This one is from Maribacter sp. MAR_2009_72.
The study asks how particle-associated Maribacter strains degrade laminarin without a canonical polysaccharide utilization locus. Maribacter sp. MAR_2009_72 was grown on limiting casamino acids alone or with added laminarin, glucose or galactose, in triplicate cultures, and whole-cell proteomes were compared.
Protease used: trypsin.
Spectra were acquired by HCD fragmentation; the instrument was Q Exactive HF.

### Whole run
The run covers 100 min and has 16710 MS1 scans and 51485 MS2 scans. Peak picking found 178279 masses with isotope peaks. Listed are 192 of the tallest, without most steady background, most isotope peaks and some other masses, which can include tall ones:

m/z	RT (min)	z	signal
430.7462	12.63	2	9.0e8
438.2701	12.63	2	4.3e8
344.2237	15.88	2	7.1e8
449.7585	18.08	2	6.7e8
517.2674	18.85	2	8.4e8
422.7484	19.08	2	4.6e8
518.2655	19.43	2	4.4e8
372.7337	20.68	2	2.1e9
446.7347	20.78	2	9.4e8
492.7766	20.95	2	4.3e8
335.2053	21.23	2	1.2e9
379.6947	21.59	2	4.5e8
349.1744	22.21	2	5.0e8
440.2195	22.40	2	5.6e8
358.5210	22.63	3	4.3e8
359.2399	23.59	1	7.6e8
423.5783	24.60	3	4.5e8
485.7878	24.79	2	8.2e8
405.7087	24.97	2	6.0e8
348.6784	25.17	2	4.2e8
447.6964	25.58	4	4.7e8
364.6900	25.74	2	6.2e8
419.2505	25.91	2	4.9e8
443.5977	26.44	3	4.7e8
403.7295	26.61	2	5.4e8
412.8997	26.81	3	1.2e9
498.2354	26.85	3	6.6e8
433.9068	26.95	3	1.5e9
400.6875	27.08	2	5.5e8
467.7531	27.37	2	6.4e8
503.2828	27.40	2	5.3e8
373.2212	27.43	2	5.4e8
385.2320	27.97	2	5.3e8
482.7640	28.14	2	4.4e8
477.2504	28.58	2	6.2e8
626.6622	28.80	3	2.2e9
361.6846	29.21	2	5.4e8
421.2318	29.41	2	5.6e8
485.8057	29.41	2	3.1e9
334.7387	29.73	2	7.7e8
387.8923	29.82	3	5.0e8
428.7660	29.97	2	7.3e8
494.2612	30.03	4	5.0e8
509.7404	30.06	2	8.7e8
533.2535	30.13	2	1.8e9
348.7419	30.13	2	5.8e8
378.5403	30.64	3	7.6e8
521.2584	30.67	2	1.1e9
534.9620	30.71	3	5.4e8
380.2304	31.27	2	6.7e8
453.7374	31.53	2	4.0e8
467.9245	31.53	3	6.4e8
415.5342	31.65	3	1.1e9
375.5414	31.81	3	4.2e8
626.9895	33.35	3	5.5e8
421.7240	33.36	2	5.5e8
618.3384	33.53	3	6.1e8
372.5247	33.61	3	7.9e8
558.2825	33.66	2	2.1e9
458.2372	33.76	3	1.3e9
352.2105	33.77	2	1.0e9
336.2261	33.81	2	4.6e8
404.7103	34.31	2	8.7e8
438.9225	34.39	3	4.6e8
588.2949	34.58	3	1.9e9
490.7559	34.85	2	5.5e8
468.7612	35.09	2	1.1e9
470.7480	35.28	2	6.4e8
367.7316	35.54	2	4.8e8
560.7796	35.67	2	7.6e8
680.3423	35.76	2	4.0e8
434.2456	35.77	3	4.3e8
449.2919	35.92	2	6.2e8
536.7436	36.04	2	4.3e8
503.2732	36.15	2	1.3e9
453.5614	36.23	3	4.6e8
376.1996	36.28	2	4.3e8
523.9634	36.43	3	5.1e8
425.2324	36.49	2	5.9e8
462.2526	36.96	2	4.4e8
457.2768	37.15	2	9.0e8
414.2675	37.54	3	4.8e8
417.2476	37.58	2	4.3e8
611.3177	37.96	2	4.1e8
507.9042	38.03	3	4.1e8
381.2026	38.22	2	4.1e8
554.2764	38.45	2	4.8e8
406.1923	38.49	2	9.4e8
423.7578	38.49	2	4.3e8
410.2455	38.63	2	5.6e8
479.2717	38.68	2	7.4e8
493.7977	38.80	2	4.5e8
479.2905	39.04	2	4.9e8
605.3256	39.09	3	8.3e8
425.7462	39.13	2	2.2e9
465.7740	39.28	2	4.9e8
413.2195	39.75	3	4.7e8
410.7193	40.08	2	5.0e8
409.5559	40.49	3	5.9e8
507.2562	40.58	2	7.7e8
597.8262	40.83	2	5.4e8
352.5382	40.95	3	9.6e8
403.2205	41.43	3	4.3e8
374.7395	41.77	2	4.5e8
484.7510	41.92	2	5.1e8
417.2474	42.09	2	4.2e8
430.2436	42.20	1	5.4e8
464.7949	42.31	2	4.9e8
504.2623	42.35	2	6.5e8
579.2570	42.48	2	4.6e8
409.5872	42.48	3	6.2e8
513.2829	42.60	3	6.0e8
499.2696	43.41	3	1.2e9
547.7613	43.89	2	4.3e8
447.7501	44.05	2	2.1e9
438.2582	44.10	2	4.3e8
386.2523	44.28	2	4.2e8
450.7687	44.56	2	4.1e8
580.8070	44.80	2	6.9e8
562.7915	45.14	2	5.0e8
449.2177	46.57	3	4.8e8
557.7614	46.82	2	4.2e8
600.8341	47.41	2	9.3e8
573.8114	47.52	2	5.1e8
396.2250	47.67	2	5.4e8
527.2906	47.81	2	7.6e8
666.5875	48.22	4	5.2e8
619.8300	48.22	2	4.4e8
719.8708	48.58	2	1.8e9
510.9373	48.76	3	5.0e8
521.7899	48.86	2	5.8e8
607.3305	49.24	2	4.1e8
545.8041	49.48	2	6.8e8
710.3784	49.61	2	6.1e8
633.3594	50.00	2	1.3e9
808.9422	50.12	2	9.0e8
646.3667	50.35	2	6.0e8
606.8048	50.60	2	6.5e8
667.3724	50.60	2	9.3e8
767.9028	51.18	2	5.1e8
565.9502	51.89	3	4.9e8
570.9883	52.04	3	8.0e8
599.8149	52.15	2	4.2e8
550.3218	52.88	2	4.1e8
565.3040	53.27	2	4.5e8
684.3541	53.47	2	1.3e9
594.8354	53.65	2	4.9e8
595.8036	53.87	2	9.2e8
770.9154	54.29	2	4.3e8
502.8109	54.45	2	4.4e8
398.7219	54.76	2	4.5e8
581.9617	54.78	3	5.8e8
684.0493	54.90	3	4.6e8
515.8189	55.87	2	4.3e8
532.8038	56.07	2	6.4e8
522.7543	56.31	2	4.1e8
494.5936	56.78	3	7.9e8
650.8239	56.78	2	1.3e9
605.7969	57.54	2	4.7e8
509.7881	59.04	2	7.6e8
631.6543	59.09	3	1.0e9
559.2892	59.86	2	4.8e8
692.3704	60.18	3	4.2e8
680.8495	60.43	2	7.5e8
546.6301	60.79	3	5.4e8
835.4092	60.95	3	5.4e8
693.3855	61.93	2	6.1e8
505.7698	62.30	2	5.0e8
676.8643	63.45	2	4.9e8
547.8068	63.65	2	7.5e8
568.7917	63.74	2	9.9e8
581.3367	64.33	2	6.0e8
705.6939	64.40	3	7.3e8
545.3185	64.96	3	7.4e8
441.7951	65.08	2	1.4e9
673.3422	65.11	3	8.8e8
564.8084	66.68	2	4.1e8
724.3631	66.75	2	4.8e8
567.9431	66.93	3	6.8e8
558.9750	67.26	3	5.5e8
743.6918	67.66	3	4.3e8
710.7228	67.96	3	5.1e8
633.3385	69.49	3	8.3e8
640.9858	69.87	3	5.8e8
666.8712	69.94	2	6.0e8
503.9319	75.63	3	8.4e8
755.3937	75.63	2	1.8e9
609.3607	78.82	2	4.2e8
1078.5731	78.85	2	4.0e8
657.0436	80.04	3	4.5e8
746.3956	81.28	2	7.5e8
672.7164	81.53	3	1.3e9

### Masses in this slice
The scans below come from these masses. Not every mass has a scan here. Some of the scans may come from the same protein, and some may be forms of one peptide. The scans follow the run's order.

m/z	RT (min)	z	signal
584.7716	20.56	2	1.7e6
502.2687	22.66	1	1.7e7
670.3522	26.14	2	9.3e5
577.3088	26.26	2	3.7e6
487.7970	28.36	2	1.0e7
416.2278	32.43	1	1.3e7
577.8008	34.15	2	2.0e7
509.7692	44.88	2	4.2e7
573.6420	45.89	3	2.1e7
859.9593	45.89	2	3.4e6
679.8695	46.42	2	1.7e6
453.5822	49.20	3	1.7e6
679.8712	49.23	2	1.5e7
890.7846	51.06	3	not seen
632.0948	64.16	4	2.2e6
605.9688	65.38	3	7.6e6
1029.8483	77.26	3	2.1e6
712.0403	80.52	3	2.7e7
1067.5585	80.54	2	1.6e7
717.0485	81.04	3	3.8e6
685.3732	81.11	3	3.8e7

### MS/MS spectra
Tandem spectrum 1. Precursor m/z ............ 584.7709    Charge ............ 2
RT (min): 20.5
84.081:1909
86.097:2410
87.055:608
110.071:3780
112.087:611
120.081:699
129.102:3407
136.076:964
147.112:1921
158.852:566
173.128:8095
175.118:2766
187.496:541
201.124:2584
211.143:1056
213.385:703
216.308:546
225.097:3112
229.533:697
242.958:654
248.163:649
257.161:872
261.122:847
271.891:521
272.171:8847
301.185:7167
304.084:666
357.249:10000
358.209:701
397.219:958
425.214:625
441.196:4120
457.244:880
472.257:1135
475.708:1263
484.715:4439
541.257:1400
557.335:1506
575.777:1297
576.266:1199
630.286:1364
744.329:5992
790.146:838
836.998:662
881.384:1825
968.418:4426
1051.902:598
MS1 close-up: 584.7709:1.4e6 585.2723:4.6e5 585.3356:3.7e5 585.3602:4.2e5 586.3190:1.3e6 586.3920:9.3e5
Top hit: SLSHNEYYR 99%
Marked peaks: 86.097 -> Imm-L/I, 87.055 -> Imm-N, 110.071 -> Imm-H, 112.087 -> Imm-R-NH3, 136.076 -> Imm-Y, 173.128 -> a2, 175.118 -> y1, 201.124 -> b2, 225.097 -> int. SH, 261.122 -> b5-H2O^2, 397.219 -> a4, 425.214 -> b4, 441.196 -> y6^2, 475.708 -> y7-H2O^2, 484.715 -> y7^2, 541.257 -> y8^2, 576.266 -> p-NH3^2, 630.286 -> y4, 744.329 -> y5, 881.384 -> y6, 968.418 -> y7

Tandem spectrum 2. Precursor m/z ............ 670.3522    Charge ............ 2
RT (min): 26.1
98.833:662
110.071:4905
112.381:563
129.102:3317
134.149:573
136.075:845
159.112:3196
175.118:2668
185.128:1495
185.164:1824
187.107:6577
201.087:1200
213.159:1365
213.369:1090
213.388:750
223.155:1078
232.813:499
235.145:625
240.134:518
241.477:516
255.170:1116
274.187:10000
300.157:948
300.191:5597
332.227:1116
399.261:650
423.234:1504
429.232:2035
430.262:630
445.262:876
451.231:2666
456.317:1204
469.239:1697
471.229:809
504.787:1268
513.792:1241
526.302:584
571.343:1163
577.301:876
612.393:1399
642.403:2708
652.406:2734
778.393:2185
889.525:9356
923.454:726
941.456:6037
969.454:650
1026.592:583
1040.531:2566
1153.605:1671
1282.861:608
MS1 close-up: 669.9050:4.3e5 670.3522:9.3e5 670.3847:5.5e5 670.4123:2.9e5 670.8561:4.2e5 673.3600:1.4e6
Top hit: SVLVYTESEKGK 70%; or anything else 30%
Source protein: Electron transfer flavoprotein alpha subunit (SAMN05192545_0269, A0ABY0U001, Maribacter dokdonensis), if the peptide is right
Marked peaks: 129.102 -> y1-H2O, 136.075 -> Imm-Y, 159.112 -> a2, 187.107 -> b2, 300.191 -> b3, 332.227 -> y3, 399.261 -> b4, 471.229 -> y8^2, 577.301 -> y10^2, 778.393 -> y7, 923.454 -> y8-H2O, 941.456 -> y8, 1040.531 -> y9, 1153.605 -> y10

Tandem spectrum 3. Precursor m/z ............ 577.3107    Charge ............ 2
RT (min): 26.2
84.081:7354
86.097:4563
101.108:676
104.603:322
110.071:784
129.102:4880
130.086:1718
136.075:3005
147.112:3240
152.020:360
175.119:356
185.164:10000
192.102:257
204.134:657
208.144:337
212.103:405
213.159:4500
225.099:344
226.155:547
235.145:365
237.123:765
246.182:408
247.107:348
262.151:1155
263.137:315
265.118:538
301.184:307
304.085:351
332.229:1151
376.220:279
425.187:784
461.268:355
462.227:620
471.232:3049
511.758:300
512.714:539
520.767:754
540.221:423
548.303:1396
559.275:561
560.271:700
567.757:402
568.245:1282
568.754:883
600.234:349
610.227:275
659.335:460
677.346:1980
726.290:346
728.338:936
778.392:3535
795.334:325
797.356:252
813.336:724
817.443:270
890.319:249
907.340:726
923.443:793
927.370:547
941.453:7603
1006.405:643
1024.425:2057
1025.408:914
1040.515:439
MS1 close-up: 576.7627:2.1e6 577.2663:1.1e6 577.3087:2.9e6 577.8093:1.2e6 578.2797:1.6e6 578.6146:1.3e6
Top hit: LVYTESEKGK 99%
Source protein: Electron transfer flavoprotein alpha subunit (SAMN05192545_0269, A0ABY0U001, Maribacter dokdonensis)
Marked peaks: 84.081 -> Imm-K-NH3, 86.097 -> Imm-L/I, 101.108 -> Imm-K, 129.102 -> y1-H2O, 130.086 -> y1-NH3, 136.075 -> Imm-Y, 147.112 -> y1, 185.164 -> a2, 204.134 -> y2, 213.159 -> b2, 235.145 -> int. VY-CO, 237.123 -> int. YT-CO, 247.107 -> int. YT-H2O, 263.137 -> int. VY, 265.118 -> int. YT, 332.229 -> y3, 376.220 -> b3, 461.268 -> y4, 462.227 -> y8-H2O^2, 471.232 -> y8^2, 511.758 -> y9-H2O^2, 520.767 -> y9^2, 548.303 -> y5, 659.335 -> y6-H2O, 677.346 -> y6, 778.392 -> y7, 923.443 -> y8-H2O, 941.453 -> y8, 1040.515 -> y9

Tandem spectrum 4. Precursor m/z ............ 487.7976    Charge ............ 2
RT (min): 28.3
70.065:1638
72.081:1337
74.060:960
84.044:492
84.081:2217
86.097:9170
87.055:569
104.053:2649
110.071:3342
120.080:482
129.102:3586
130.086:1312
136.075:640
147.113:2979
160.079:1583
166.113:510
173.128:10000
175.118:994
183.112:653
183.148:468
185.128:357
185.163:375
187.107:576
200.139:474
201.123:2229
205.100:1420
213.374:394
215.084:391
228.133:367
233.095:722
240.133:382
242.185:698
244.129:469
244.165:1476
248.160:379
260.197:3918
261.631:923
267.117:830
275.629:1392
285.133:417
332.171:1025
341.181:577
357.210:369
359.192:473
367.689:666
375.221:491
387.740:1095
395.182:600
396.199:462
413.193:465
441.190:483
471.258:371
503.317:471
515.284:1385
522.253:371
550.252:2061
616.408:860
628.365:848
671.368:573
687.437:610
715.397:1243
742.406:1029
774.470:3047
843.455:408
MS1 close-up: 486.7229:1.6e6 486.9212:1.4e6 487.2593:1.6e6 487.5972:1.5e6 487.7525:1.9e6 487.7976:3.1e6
Top hit: SISAIKDIK 99%
Marked peaks: 84.081 -> Imm-K-NH3, 86.097 -> Imm-L/I, 129.102 -> y1-H2O, 130.086 -> y1-NH3, 147.113 -> y1, 173.128 -> a2, 183.112 -> b2-H2O, 185.128 -> int. AI, 201.123 -> b2, 242.185 -> y2-H2O, 244.129 -> int. KD, 260.197 -> y2, 341.181 -> b4-H2O, 357.210 -> y3-H2O, 359.192 -> b4, 375.221 -> y3, 387.740 -> y7^2, 503.317 -> y4, 616.408 -> y5, 687.437 -> y6, 715.397 -> b7, 774.470 -> y7

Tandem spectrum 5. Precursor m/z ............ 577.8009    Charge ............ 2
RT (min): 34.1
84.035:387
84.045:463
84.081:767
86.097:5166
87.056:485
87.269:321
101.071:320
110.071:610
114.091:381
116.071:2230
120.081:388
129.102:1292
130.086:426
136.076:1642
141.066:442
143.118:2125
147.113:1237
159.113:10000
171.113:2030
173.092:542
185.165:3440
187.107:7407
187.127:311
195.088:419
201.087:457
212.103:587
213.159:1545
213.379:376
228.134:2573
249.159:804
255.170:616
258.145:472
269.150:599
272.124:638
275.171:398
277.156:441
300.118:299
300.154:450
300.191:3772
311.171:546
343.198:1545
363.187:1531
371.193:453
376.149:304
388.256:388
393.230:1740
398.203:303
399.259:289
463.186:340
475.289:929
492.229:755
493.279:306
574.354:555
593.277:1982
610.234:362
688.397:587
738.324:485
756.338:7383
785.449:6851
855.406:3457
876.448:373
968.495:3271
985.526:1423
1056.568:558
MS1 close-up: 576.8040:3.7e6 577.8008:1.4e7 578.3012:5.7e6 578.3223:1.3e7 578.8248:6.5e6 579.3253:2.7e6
Top hit: SVLVYTESEK 99%
Source protein: Electron transfer flavoprotein alpha subunit (SAMN05192545_0269, A0ABY0U001, Maribacter dokdonensis)
Marked peaks: 84.045 -> Imm-E-H2O, 84.081 -> Imm-K-NH3, 86.097 -> Imm-L/I, 129.102 -> y1-H2O, 130.086 -> y1-NH3, 136.076 -> Imm-Y, 147.113 -> y1, 159.113 -> a2, 185.165 -> int. VL-CO, 187.107 -> b2, 213.159 -> int. VL, 258.145 -> y2-H2O, 300.191 -> b3, 363.187 -> y3, 399.259 -> b4, 475.289 -> int. VLVY, 492.229 -> y4, 593.277 -> y5, 738.324 -> y6-H2O, 756.338 -> y6, 855.406 -> y7, 968.495 -> y8

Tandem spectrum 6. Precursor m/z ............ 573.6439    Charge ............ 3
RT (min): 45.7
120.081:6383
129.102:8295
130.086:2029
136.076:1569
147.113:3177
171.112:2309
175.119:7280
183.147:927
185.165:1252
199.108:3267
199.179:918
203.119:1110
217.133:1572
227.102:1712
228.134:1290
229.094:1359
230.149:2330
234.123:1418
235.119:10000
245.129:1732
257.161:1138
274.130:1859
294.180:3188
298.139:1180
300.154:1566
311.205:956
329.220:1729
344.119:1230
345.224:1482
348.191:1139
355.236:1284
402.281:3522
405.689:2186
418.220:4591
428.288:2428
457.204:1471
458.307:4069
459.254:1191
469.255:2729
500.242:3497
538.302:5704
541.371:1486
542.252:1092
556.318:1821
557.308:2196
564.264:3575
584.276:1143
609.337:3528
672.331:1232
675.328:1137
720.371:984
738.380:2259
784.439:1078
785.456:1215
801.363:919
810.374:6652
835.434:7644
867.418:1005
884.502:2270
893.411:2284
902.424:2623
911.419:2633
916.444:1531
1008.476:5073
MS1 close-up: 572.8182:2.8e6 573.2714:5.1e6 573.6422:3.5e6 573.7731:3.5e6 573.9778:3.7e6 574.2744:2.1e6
Top hit: TKVVINNDPEAPFFK 99%
Source protein: Electron transfer flavoprotein alpha subunit (SAMN05192545_0269, A0ABY0U001, Maribacter dokdonensis)
Marked peaks: 120.081 -> Imm-F, 129.102 -> y1-H2O, 130.086 -> y1-NH3, 147.113 -> y1, 230.149 -> b2, 294.180 -> y2, 298.139 -> int. PEA, 311.205 -> b3-H2O, 329.220 -> b3, 344.119 -> int. NND, 418.220 -> y7^2, 428.288 -> b4, 457.204 -> int. INND, 538.302 -> y4, 541.371 -> b5, 609.337 -> y5, 720.371 -> y6-H2O, 738.380 -> y6, 835.434 -> y7
Further peaks fit a co-eluting peptide: HPTPEDFFR, charge 2, m/z 573.27; its peaks: 175.119 -> y1, 235.119 -> b2, 469.255 -> y3, 810.374 -> y6, 911.419 -> y7, 1008.476 -> y8

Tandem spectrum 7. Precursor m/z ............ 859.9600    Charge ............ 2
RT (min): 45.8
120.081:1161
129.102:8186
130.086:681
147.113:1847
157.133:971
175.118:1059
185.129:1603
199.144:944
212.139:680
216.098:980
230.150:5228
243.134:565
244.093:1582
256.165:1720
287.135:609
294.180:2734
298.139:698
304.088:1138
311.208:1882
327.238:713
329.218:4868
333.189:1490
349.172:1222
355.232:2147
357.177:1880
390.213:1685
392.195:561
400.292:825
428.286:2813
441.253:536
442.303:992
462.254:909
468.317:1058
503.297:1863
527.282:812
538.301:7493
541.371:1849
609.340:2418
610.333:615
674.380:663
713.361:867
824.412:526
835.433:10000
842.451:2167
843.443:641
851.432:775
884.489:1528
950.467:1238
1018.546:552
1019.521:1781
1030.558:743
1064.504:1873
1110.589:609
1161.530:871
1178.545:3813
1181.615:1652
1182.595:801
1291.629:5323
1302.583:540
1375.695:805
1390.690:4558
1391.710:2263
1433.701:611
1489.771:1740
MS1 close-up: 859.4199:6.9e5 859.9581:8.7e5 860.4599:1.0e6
Same neutral mass as scan 6, at another charge and at about the same time. Recurring here: that scan's b3, b4, b5, y1, y2, y4, y5 and y7.
Top hit: TKVVINNDPEAPFFK 99%
Source protein: Electron transfer flavoprotein alpha subunit (SAMN05192545_0269, A0ABY0U001, Maribacter dokdonensis)
Marked peaks: 120.081 -> Imm-F, 129.102 -> y1-H2O, 130.086 -> y1-NH3, 147.113 -> y1, 199.144 -> int. VV, 212.139 -> b2-H2O, 230.150 -> b2, 294.180 -> y2, 298.139 -> int. PEA, 311.208 -> b3-H2O, 327.238 -> int. KVV, 329.218 -> b3, 392.195 -> int. PFF, 400.292 -> a4, 428.286 -> b4, 441.253 -> y3, 538.301 -> y4, 541.371 -> b5, 609.340 -> y5, 835.433 -> y7, 884.489 -> b8, 950.467 -> y8, 1064.504 -> y9, 1161.530 -> y10-NH3, 1178.545 -> y10, 1181.615 -> b11, 1291.629 -> y11, 1390.690 -> y12, 1489.771 -> y13

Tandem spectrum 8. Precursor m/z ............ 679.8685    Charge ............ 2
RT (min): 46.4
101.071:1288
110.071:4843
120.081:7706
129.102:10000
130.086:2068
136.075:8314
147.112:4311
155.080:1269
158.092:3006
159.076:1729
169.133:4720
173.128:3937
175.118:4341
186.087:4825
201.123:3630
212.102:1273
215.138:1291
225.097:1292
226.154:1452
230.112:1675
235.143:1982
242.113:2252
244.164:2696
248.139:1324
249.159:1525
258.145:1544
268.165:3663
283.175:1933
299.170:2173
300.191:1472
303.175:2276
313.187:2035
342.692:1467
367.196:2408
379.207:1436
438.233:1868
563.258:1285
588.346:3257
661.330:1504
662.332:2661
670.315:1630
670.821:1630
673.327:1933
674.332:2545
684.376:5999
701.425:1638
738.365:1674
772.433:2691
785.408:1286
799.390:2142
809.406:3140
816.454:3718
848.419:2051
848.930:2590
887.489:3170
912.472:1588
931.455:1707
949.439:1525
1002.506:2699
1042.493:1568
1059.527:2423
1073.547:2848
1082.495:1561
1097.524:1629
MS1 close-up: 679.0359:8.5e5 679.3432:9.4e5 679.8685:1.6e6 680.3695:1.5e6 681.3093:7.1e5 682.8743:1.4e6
Top hit: ATIADADIVVSAGR 99%
Source protein: Electron transfer flavoprotein alpha subunit (SAMN05192545_0269, A0ABY0U001, Maribacter dokdonensis)
Marked peaks: 155.080 -> b2-H2O, 158.092 -> y1-NH3, 175.118 -> y1, 268.165 -> b3-H2O, 303.175 -> y3, 588.346 -> y6, 701.425 -> y7, 816.454 -> y8, 887.489 -> y9, 1002.506 -> y10, 1073.547 -> y11
Further peaks fit a co-eluting peptide: SIVFLHVTGEEK, charge 2, m/z 679.87; its peaks: 147.112 -> y1, 201.123 -> b2, 300.191 -> b3, 662.332 -> y6, 799.390 -> y7, 912.472 -> y8

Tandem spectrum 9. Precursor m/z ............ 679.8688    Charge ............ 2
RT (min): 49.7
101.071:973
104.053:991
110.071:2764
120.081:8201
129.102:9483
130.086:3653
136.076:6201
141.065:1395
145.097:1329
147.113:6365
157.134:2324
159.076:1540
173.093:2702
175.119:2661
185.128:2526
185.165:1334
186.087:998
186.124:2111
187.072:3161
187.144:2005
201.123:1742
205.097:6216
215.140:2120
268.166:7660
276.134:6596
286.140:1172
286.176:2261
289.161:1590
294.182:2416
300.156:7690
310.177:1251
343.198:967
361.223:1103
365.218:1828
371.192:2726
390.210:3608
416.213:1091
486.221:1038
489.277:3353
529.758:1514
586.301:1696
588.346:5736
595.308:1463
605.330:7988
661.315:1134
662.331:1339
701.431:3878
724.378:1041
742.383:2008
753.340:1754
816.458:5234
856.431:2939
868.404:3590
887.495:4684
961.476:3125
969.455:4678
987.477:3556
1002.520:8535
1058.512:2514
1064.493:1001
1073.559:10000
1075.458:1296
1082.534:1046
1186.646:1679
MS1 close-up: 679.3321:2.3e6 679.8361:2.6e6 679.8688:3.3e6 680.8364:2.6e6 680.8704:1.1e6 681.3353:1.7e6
Same precursor as scan 8, but 3 min later. Recurring here: that scan's y1, y6, y7, y8, y9, y10 and y11.
Top hit: ATIADADIVVSAGR 99%
Source protein: Electron transfer flavoprotein alpha subunit (SAMN05192545_0269, A0ABY0U001, Maribacter dokdonensis)
Marked peaks: 145.097 -> a2, 173.093 -> b2, 175.119 -> y1, 268.166 -> b3-H2O, 286.176 -> b3, 300.156 -> int. IAD, 371.192 -> int. IADA, 390.210 -> y4, 489.277 -> y5, 588.346 -> y6, 701.431 -> y7, 816.458 -> y8, 887.495 -> y9, 1002.520 -> y10, 1073.559 -> y11, 1186.646 -> y12

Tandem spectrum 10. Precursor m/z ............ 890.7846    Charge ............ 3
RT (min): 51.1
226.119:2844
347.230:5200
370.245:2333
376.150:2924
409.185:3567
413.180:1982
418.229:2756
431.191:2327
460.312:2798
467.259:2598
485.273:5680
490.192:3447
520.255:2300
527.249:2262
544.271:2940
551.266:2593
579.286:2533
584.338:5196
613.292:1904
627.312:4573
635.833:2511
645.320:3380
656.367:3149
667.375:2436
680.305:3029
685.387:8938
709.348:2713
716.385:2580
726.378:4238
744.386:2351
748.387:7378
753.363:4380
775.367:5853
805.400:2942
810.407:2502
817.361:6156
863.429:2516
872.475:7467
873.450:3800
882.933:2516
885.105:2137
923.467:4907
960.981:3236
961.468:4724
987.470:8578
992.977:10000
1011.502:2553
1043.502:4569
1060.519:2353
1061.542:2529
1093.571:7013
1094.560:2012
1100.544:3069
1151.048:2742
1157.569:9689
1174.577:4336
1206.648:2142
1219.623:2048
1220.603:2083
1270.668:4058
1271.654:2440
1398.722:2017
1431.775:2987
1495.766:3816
Top hit: not identified

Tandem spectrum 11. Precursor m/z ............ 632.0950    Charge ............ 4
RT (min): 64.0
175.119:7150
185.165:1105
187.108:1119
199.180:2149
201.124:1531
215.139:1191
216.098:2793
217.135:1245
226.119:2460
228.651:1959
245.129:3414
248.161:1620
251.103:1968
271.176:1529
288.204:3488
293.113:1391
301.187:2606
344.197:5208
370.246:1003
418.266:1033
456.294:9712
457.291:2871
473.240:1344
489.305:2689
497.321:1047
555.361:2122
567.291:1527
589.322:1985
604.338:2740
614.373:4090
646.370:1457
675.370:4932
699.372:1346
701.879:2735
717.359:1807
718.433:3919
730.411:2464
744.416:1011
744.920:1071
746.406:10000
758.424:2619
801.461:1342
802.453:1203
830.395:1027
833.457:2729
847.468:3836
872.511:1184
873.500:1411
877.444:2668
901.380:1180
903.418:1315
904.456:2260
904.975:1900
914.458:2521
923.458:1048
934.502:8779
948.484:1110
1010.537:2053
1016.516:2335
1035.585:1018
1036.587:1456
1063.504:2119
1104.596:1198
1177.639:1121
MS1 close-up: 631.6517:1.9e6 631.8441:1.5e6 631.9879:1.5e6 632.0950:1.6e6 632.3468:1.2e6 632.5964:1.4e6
Top hit: RINLKPYEYPQLYEYVPAIR 99%
Marked peaks: 175.119 -> y1, 228.651 -> y4^2, 271.176 -> y2-NH3, 288.204 -> y2, 456.294 -> y4, 497.321 -> b4, 555.361 -> y5, 589.322 -> b9^2, 701.879 -> b11^2, 758.424 -> b12^2, 847.468 -> y7, 1010.537 -> y8, 1177.639 -> b9

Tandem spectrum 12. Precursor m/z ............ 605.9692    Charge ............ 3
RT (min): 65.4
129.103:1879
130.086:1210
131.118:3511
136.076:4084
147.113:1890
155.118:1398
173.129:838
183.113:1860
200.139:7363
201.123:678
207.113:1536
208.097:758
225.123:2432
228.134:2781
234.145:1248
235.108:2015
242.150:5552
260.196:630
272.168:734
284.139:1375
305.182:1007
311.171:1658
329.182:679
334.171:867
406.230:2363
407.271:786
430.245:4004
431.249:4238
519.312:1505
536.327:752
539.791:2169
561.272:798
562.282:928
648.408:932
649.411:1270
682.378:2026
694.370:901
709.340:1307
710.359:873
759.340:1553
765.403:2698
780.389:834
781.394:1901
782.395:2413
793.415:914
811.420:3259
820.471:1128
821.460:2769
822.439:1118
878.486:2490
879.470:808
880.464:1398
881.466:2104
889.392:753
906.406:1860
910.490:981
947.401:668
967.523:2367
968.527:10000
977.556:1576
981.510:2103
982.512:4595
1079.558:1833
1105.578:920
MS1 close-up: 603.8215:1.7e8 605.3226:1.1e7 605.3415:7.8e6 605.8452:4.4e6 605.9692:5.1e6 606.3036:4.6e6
Top hit: KNWQSDFVEYLTASK 99%
Marked peaks: 129.103 -> y1-H2O, 130.086 -> y1-NH3, 136.076 -> Imm-Y, 147.113 -> y1, 234.145 -> y2, 305.182 -> y3, 406.230 -> y4, 519.312 -> y5, 682.378 -> y6, 759.340 -> b6, 793.415 -> y7-H2O, 811.420 -> y7, 889.392 -> b7-NH3, 906.406 -> b7, 910.490 -> y8

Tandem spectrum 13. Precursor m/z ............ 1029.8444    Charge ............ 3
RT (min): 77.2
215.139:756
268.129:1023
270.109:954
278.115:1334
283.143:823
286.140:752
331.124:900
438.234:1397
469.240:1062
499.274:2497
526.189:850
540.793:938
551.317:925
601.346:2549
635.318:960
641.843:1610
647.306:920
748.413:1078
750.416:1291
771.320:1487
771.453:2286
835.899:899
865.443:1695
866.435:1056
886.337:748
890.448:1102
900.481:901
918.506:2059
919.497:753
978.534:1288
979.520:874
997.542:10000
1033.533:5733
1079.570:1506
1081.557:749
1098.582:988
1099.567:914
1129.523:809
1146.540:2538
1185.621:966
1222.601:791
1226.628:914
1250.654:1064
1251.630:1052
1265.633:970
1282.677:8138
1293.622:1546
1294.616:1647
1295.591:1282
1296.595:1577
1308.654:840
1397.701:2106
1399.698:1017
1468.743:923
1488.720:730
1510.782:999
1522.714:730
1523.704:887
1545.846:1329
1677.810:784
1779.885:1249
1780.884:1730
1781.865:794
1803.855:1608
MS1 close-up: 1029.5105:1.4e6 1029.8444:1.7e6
Top hit: KFMIN(deam)LGLDPDNESLDPSTPEGIGNLAAR at M+2 90%
Marked peaks: 286.140 -> int. N(deam)LG, 331.124 -> int. NES, 499.274 -> y10^2, 540.793 -> y11-H2O^2, 601.346 -> y6, 635.318 -> b5, 641.843 -> y13^2, 748.413 -> b6, 771.453 -> y8, 835.899 -> b15-H2O^2, 900.481 -> y9, 918.506 -> b8, 979.520 -> y10-H2O, 997.542 -> y10, 1033.533 -> b9, 1081.557 -> y11-NH3, 1098.582 -> y11, 1185.621 -> y12, 1265.633 -> y13-NH3, 1282.677 -> y13, 1397.701 -> y14, 1488.720 -> b13, 1510.782 -> y15, 1803.855 -> b16

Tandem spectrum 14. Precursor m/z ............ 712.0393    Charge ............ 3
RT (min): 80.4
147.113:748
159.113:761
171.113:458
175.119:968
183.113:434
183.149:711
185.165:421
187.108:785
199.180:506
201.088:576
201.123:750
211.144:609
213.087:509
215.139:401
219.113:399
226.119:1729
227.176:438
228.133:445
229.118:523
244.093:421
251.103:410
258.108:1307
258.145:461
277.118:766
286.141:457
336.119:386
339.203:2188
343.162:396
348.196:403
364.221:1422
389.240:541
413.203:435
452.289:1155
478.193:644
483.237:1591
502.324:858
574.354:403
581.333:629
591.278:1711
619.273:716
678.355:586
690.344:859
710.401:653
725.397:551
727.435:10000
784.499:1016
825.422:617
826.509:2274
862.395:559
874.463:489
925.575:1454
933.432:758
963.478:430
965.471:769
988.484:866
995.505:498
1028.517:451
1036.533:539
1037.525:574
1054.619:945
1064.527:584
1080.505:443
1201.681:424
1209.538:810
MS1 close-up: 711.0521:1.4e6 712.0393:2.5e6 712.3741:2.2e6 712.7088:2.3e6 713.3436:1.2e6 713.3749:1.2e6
Top hit: AADYGIVGDAFEVVPQLIEK 99%
Source protein: Electron transfer flavoprotein alpha subunit (SAMN05192545_0269, A0ABY0U001, Maribacter dokdonensis)
Marked peaks: 147.113 -> y1, 171.113 -> int. GI, 199.180 -> int. LI-CO, 201.123 -> int. EV-CO, 219.113 -> int. AF, 226.119 -> int. PQ, 227.176 -> int. LI, 229.118 -> int. EV, 244.093 -> int. GDA, 258.108 -> b3, 258.145 -> y2-H2O, 277.118 -> int. FE, 336.119 -> int. DYG, 339.203 -> int. PQL, 343.162 -> int. VGDA, 364.221 -> y6^2, 389.240 -> y3, 452.289 -> int. PQLI, 478.193 -> b5, 502.324 -> y4, 581.333 -> int. PQLIE, 591.278 -> b6, 690.344 -> b7, 727.435 -> y6, 826.509 -> y7, 862.395 -> b9, 925.575 -> y8, 933.432 -> b10, 1054.619 -> y9, 1080.505 -> b11, 1201.681 -> y10, 1209.538 -> b12

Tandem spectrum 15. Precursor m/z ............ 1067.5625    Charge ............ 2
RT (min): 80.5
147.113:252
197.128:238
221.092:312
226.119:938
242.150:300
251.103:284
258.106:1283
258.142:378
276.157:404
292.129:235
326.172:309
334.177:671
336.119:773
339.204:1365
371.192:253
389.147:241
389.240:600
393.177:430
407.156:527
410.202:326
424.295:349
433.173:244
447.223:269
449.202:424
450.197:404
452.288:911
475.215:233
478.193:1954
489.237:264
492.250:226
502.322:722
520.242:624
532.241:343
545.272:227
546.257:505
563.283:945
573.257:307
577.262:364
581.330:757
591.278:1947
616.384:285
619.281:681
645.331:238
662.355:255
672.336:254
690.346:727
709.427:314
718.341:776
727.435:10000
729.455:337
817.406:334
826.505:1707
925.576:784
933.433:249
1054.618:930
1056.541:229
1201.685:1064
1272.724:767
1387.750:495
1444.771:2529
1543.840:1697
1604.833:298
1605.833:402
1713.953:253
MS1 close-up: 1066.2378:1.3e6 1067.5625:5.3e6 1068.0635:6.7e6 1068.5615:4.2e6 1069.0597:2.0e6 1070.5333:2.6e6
The same neutral mass as scan 14, in a different charge state and at about the same time. Recurring here: scan 14's y1, y3, y4, y6, y7, y8, y9 and y10.
Top hit: AADYGIVGDAFEVVPQLIEK 99%
Source protein: Electron transfer flavoprotein alpha subunit (SAMN05192545_0269, A0ABY0U001, Maribacter dokdonensis)
Marked peaks: 147.113 -> y1, 197.128 -> int. VP, 221.092 -> int. YG, 226.119 -> int. PQ, 242.150 -> int. QL, 258.106 -> b3, 258.142 -> y2-H2O, 276.157 -> y2, 334.177 -> int. YGI, 336.119 -> int. DYG, 339.204 -> int. PQL, 389.240 -> y3, 407.156 -> int. ADYG, 447.223 -> int. AFEV, 449.202 -> int. DYGI, 450.197 -> a5, 452.288 -> int. PQLI, 478.193 -> b5, 502.322 -> y4, 563.283 -> a6, 581.330 -> int. PQLIE, 591.278 -> b6, 662.355 -> a7, 672.336 -> b7-H2O, 690.346 -> b7, 709.427 -> y6-H2O, 727.435 -> y6, 826.505 -> y7, 925.576 -> y8, 933.433 -> b10, 1054.618 -> y9, 1201.685 -> y10, 1272.724 -> y11, 1387.750 -> y12, 1444.771 -> y13, 1543.840 -> y14, 1713.953 -> y16

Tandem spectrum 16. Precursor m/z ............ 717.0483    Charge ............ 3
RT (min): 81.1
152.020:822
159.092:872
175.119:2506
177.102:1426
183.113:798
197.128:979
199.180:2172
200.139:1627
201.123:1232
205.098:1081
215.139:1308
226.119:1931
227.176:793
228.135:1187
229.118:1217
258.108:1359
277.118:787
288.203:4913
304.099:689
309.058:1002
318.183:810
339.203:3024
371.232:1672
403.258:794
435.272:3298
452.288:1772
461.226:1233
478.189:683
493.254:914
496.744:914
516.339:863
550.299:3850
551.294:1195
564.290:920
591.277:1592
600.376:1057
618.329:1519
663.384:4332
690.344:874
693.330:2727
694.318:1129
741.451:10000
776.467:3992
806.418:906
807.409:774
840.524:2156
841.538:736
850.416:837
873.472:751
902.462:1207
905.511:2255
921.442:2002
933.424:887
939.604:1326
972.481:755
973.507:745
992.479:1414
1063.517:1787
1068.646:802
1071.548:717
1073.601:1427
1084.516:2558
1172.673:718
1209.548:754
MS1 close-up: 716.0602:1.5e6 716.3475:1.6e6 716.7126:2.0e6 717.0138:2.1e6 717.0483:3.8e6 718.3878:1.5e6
Top hit: AADYGIVGDAFEVVPELIE(me)K 40%; or anything else 60%
Source protein: Electron transfer flavoprotein alpha subunit (SAMN05192545_0269, A0ABY0U001, Maribacter dokdonensis) (or a close relative), if the peptide is right
Marked peaks: 258.108 -> b3, 403.258 -> y3, 478.189 -> b5, 516.339 -> y4, 591.277 -> b6, 690.344 -> b7, 933.424 -> b10, 1209.548 -> b12

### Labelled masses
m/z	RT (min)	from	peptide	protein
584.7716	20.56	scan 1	SLSHNEYYR	-
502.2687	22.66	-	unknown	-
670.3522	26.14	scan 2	SVLVYTESEKGK (uncertain)	Electron transfer flavoprotein alpha subunit (A0ABY0U001), if the peptide is right
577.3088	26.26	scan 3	LVYTESEKGK	Electron transfer flavoprotein alpha subunit (A0ABY0U001)
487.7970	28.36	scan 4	SISAIKDIK	-
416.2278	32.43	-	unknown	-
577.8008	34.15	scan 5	SVLVYTESEK	Electron transfer flavoprotein alpha subunit (A0ABY0U001)
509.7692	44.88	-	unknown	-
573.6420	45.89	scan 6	TKVVINNDPEAPFFK	Electron transfer flavoprotein alpha subunit (A0ABY0U001)
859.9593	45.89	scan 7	TKVVINNDPEAPFFK	Electron transfer flavoprotein alpha subunit (A0ABY0U001)
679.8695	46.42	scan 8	ATIADADIVVSAGR	Electron transfer flavoprotein alpha subunit (A0ABY0U001)
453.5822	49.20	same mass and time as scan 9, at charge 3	ATIADADIVVSAGR	Electron transfer flavoprotein alpha subunit (A0ABY0U001)
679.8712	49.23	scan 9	ATIADADIVVSAGR	Electron transfer flavoprotein alpha subunit (A0ABY0U001)
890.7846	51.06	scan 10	unknown	-
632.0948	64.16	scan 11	RINLKPYEYPQLYEYVPAIR	-
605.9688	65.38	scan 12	KNWQSDFVEYLTASK	-
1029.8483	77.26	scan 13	KFMIN(deam)LGLDPDNESLDPSTPEGIGNLAAR at M+2	-
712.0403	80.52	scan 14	AADYGIVGDAFEVVPQLIEK	Electron transfer flavoprotein alpha subunit (A0ABY0U001)
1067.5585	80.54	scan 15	AADYGIVGDAFEVVPQLIEK	Electron transfer flavoprotein alpha subunit (A0ABY0U001)
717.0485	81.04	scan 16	AADYGIVGDAFEVVPELIE(me)K (only a guess)	Electron transfer flavoprotein alpha subunit (A0ABY0U001) (or a close relative), if the peptide is right
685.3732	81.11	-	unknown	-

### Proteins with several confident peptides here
- Scans 3, 5, 6, 7, 8, 9, 14 and 15: 5 peptides of Electron transfer flavoprotein alpha subunit (SAMN05192545_0269, A0ABY0U001, Maribacter dokdonensis). These scans cover residues 2-13, 194-207 and 279-313 of its 322 residues. Scans 2 and 16 may belong here too.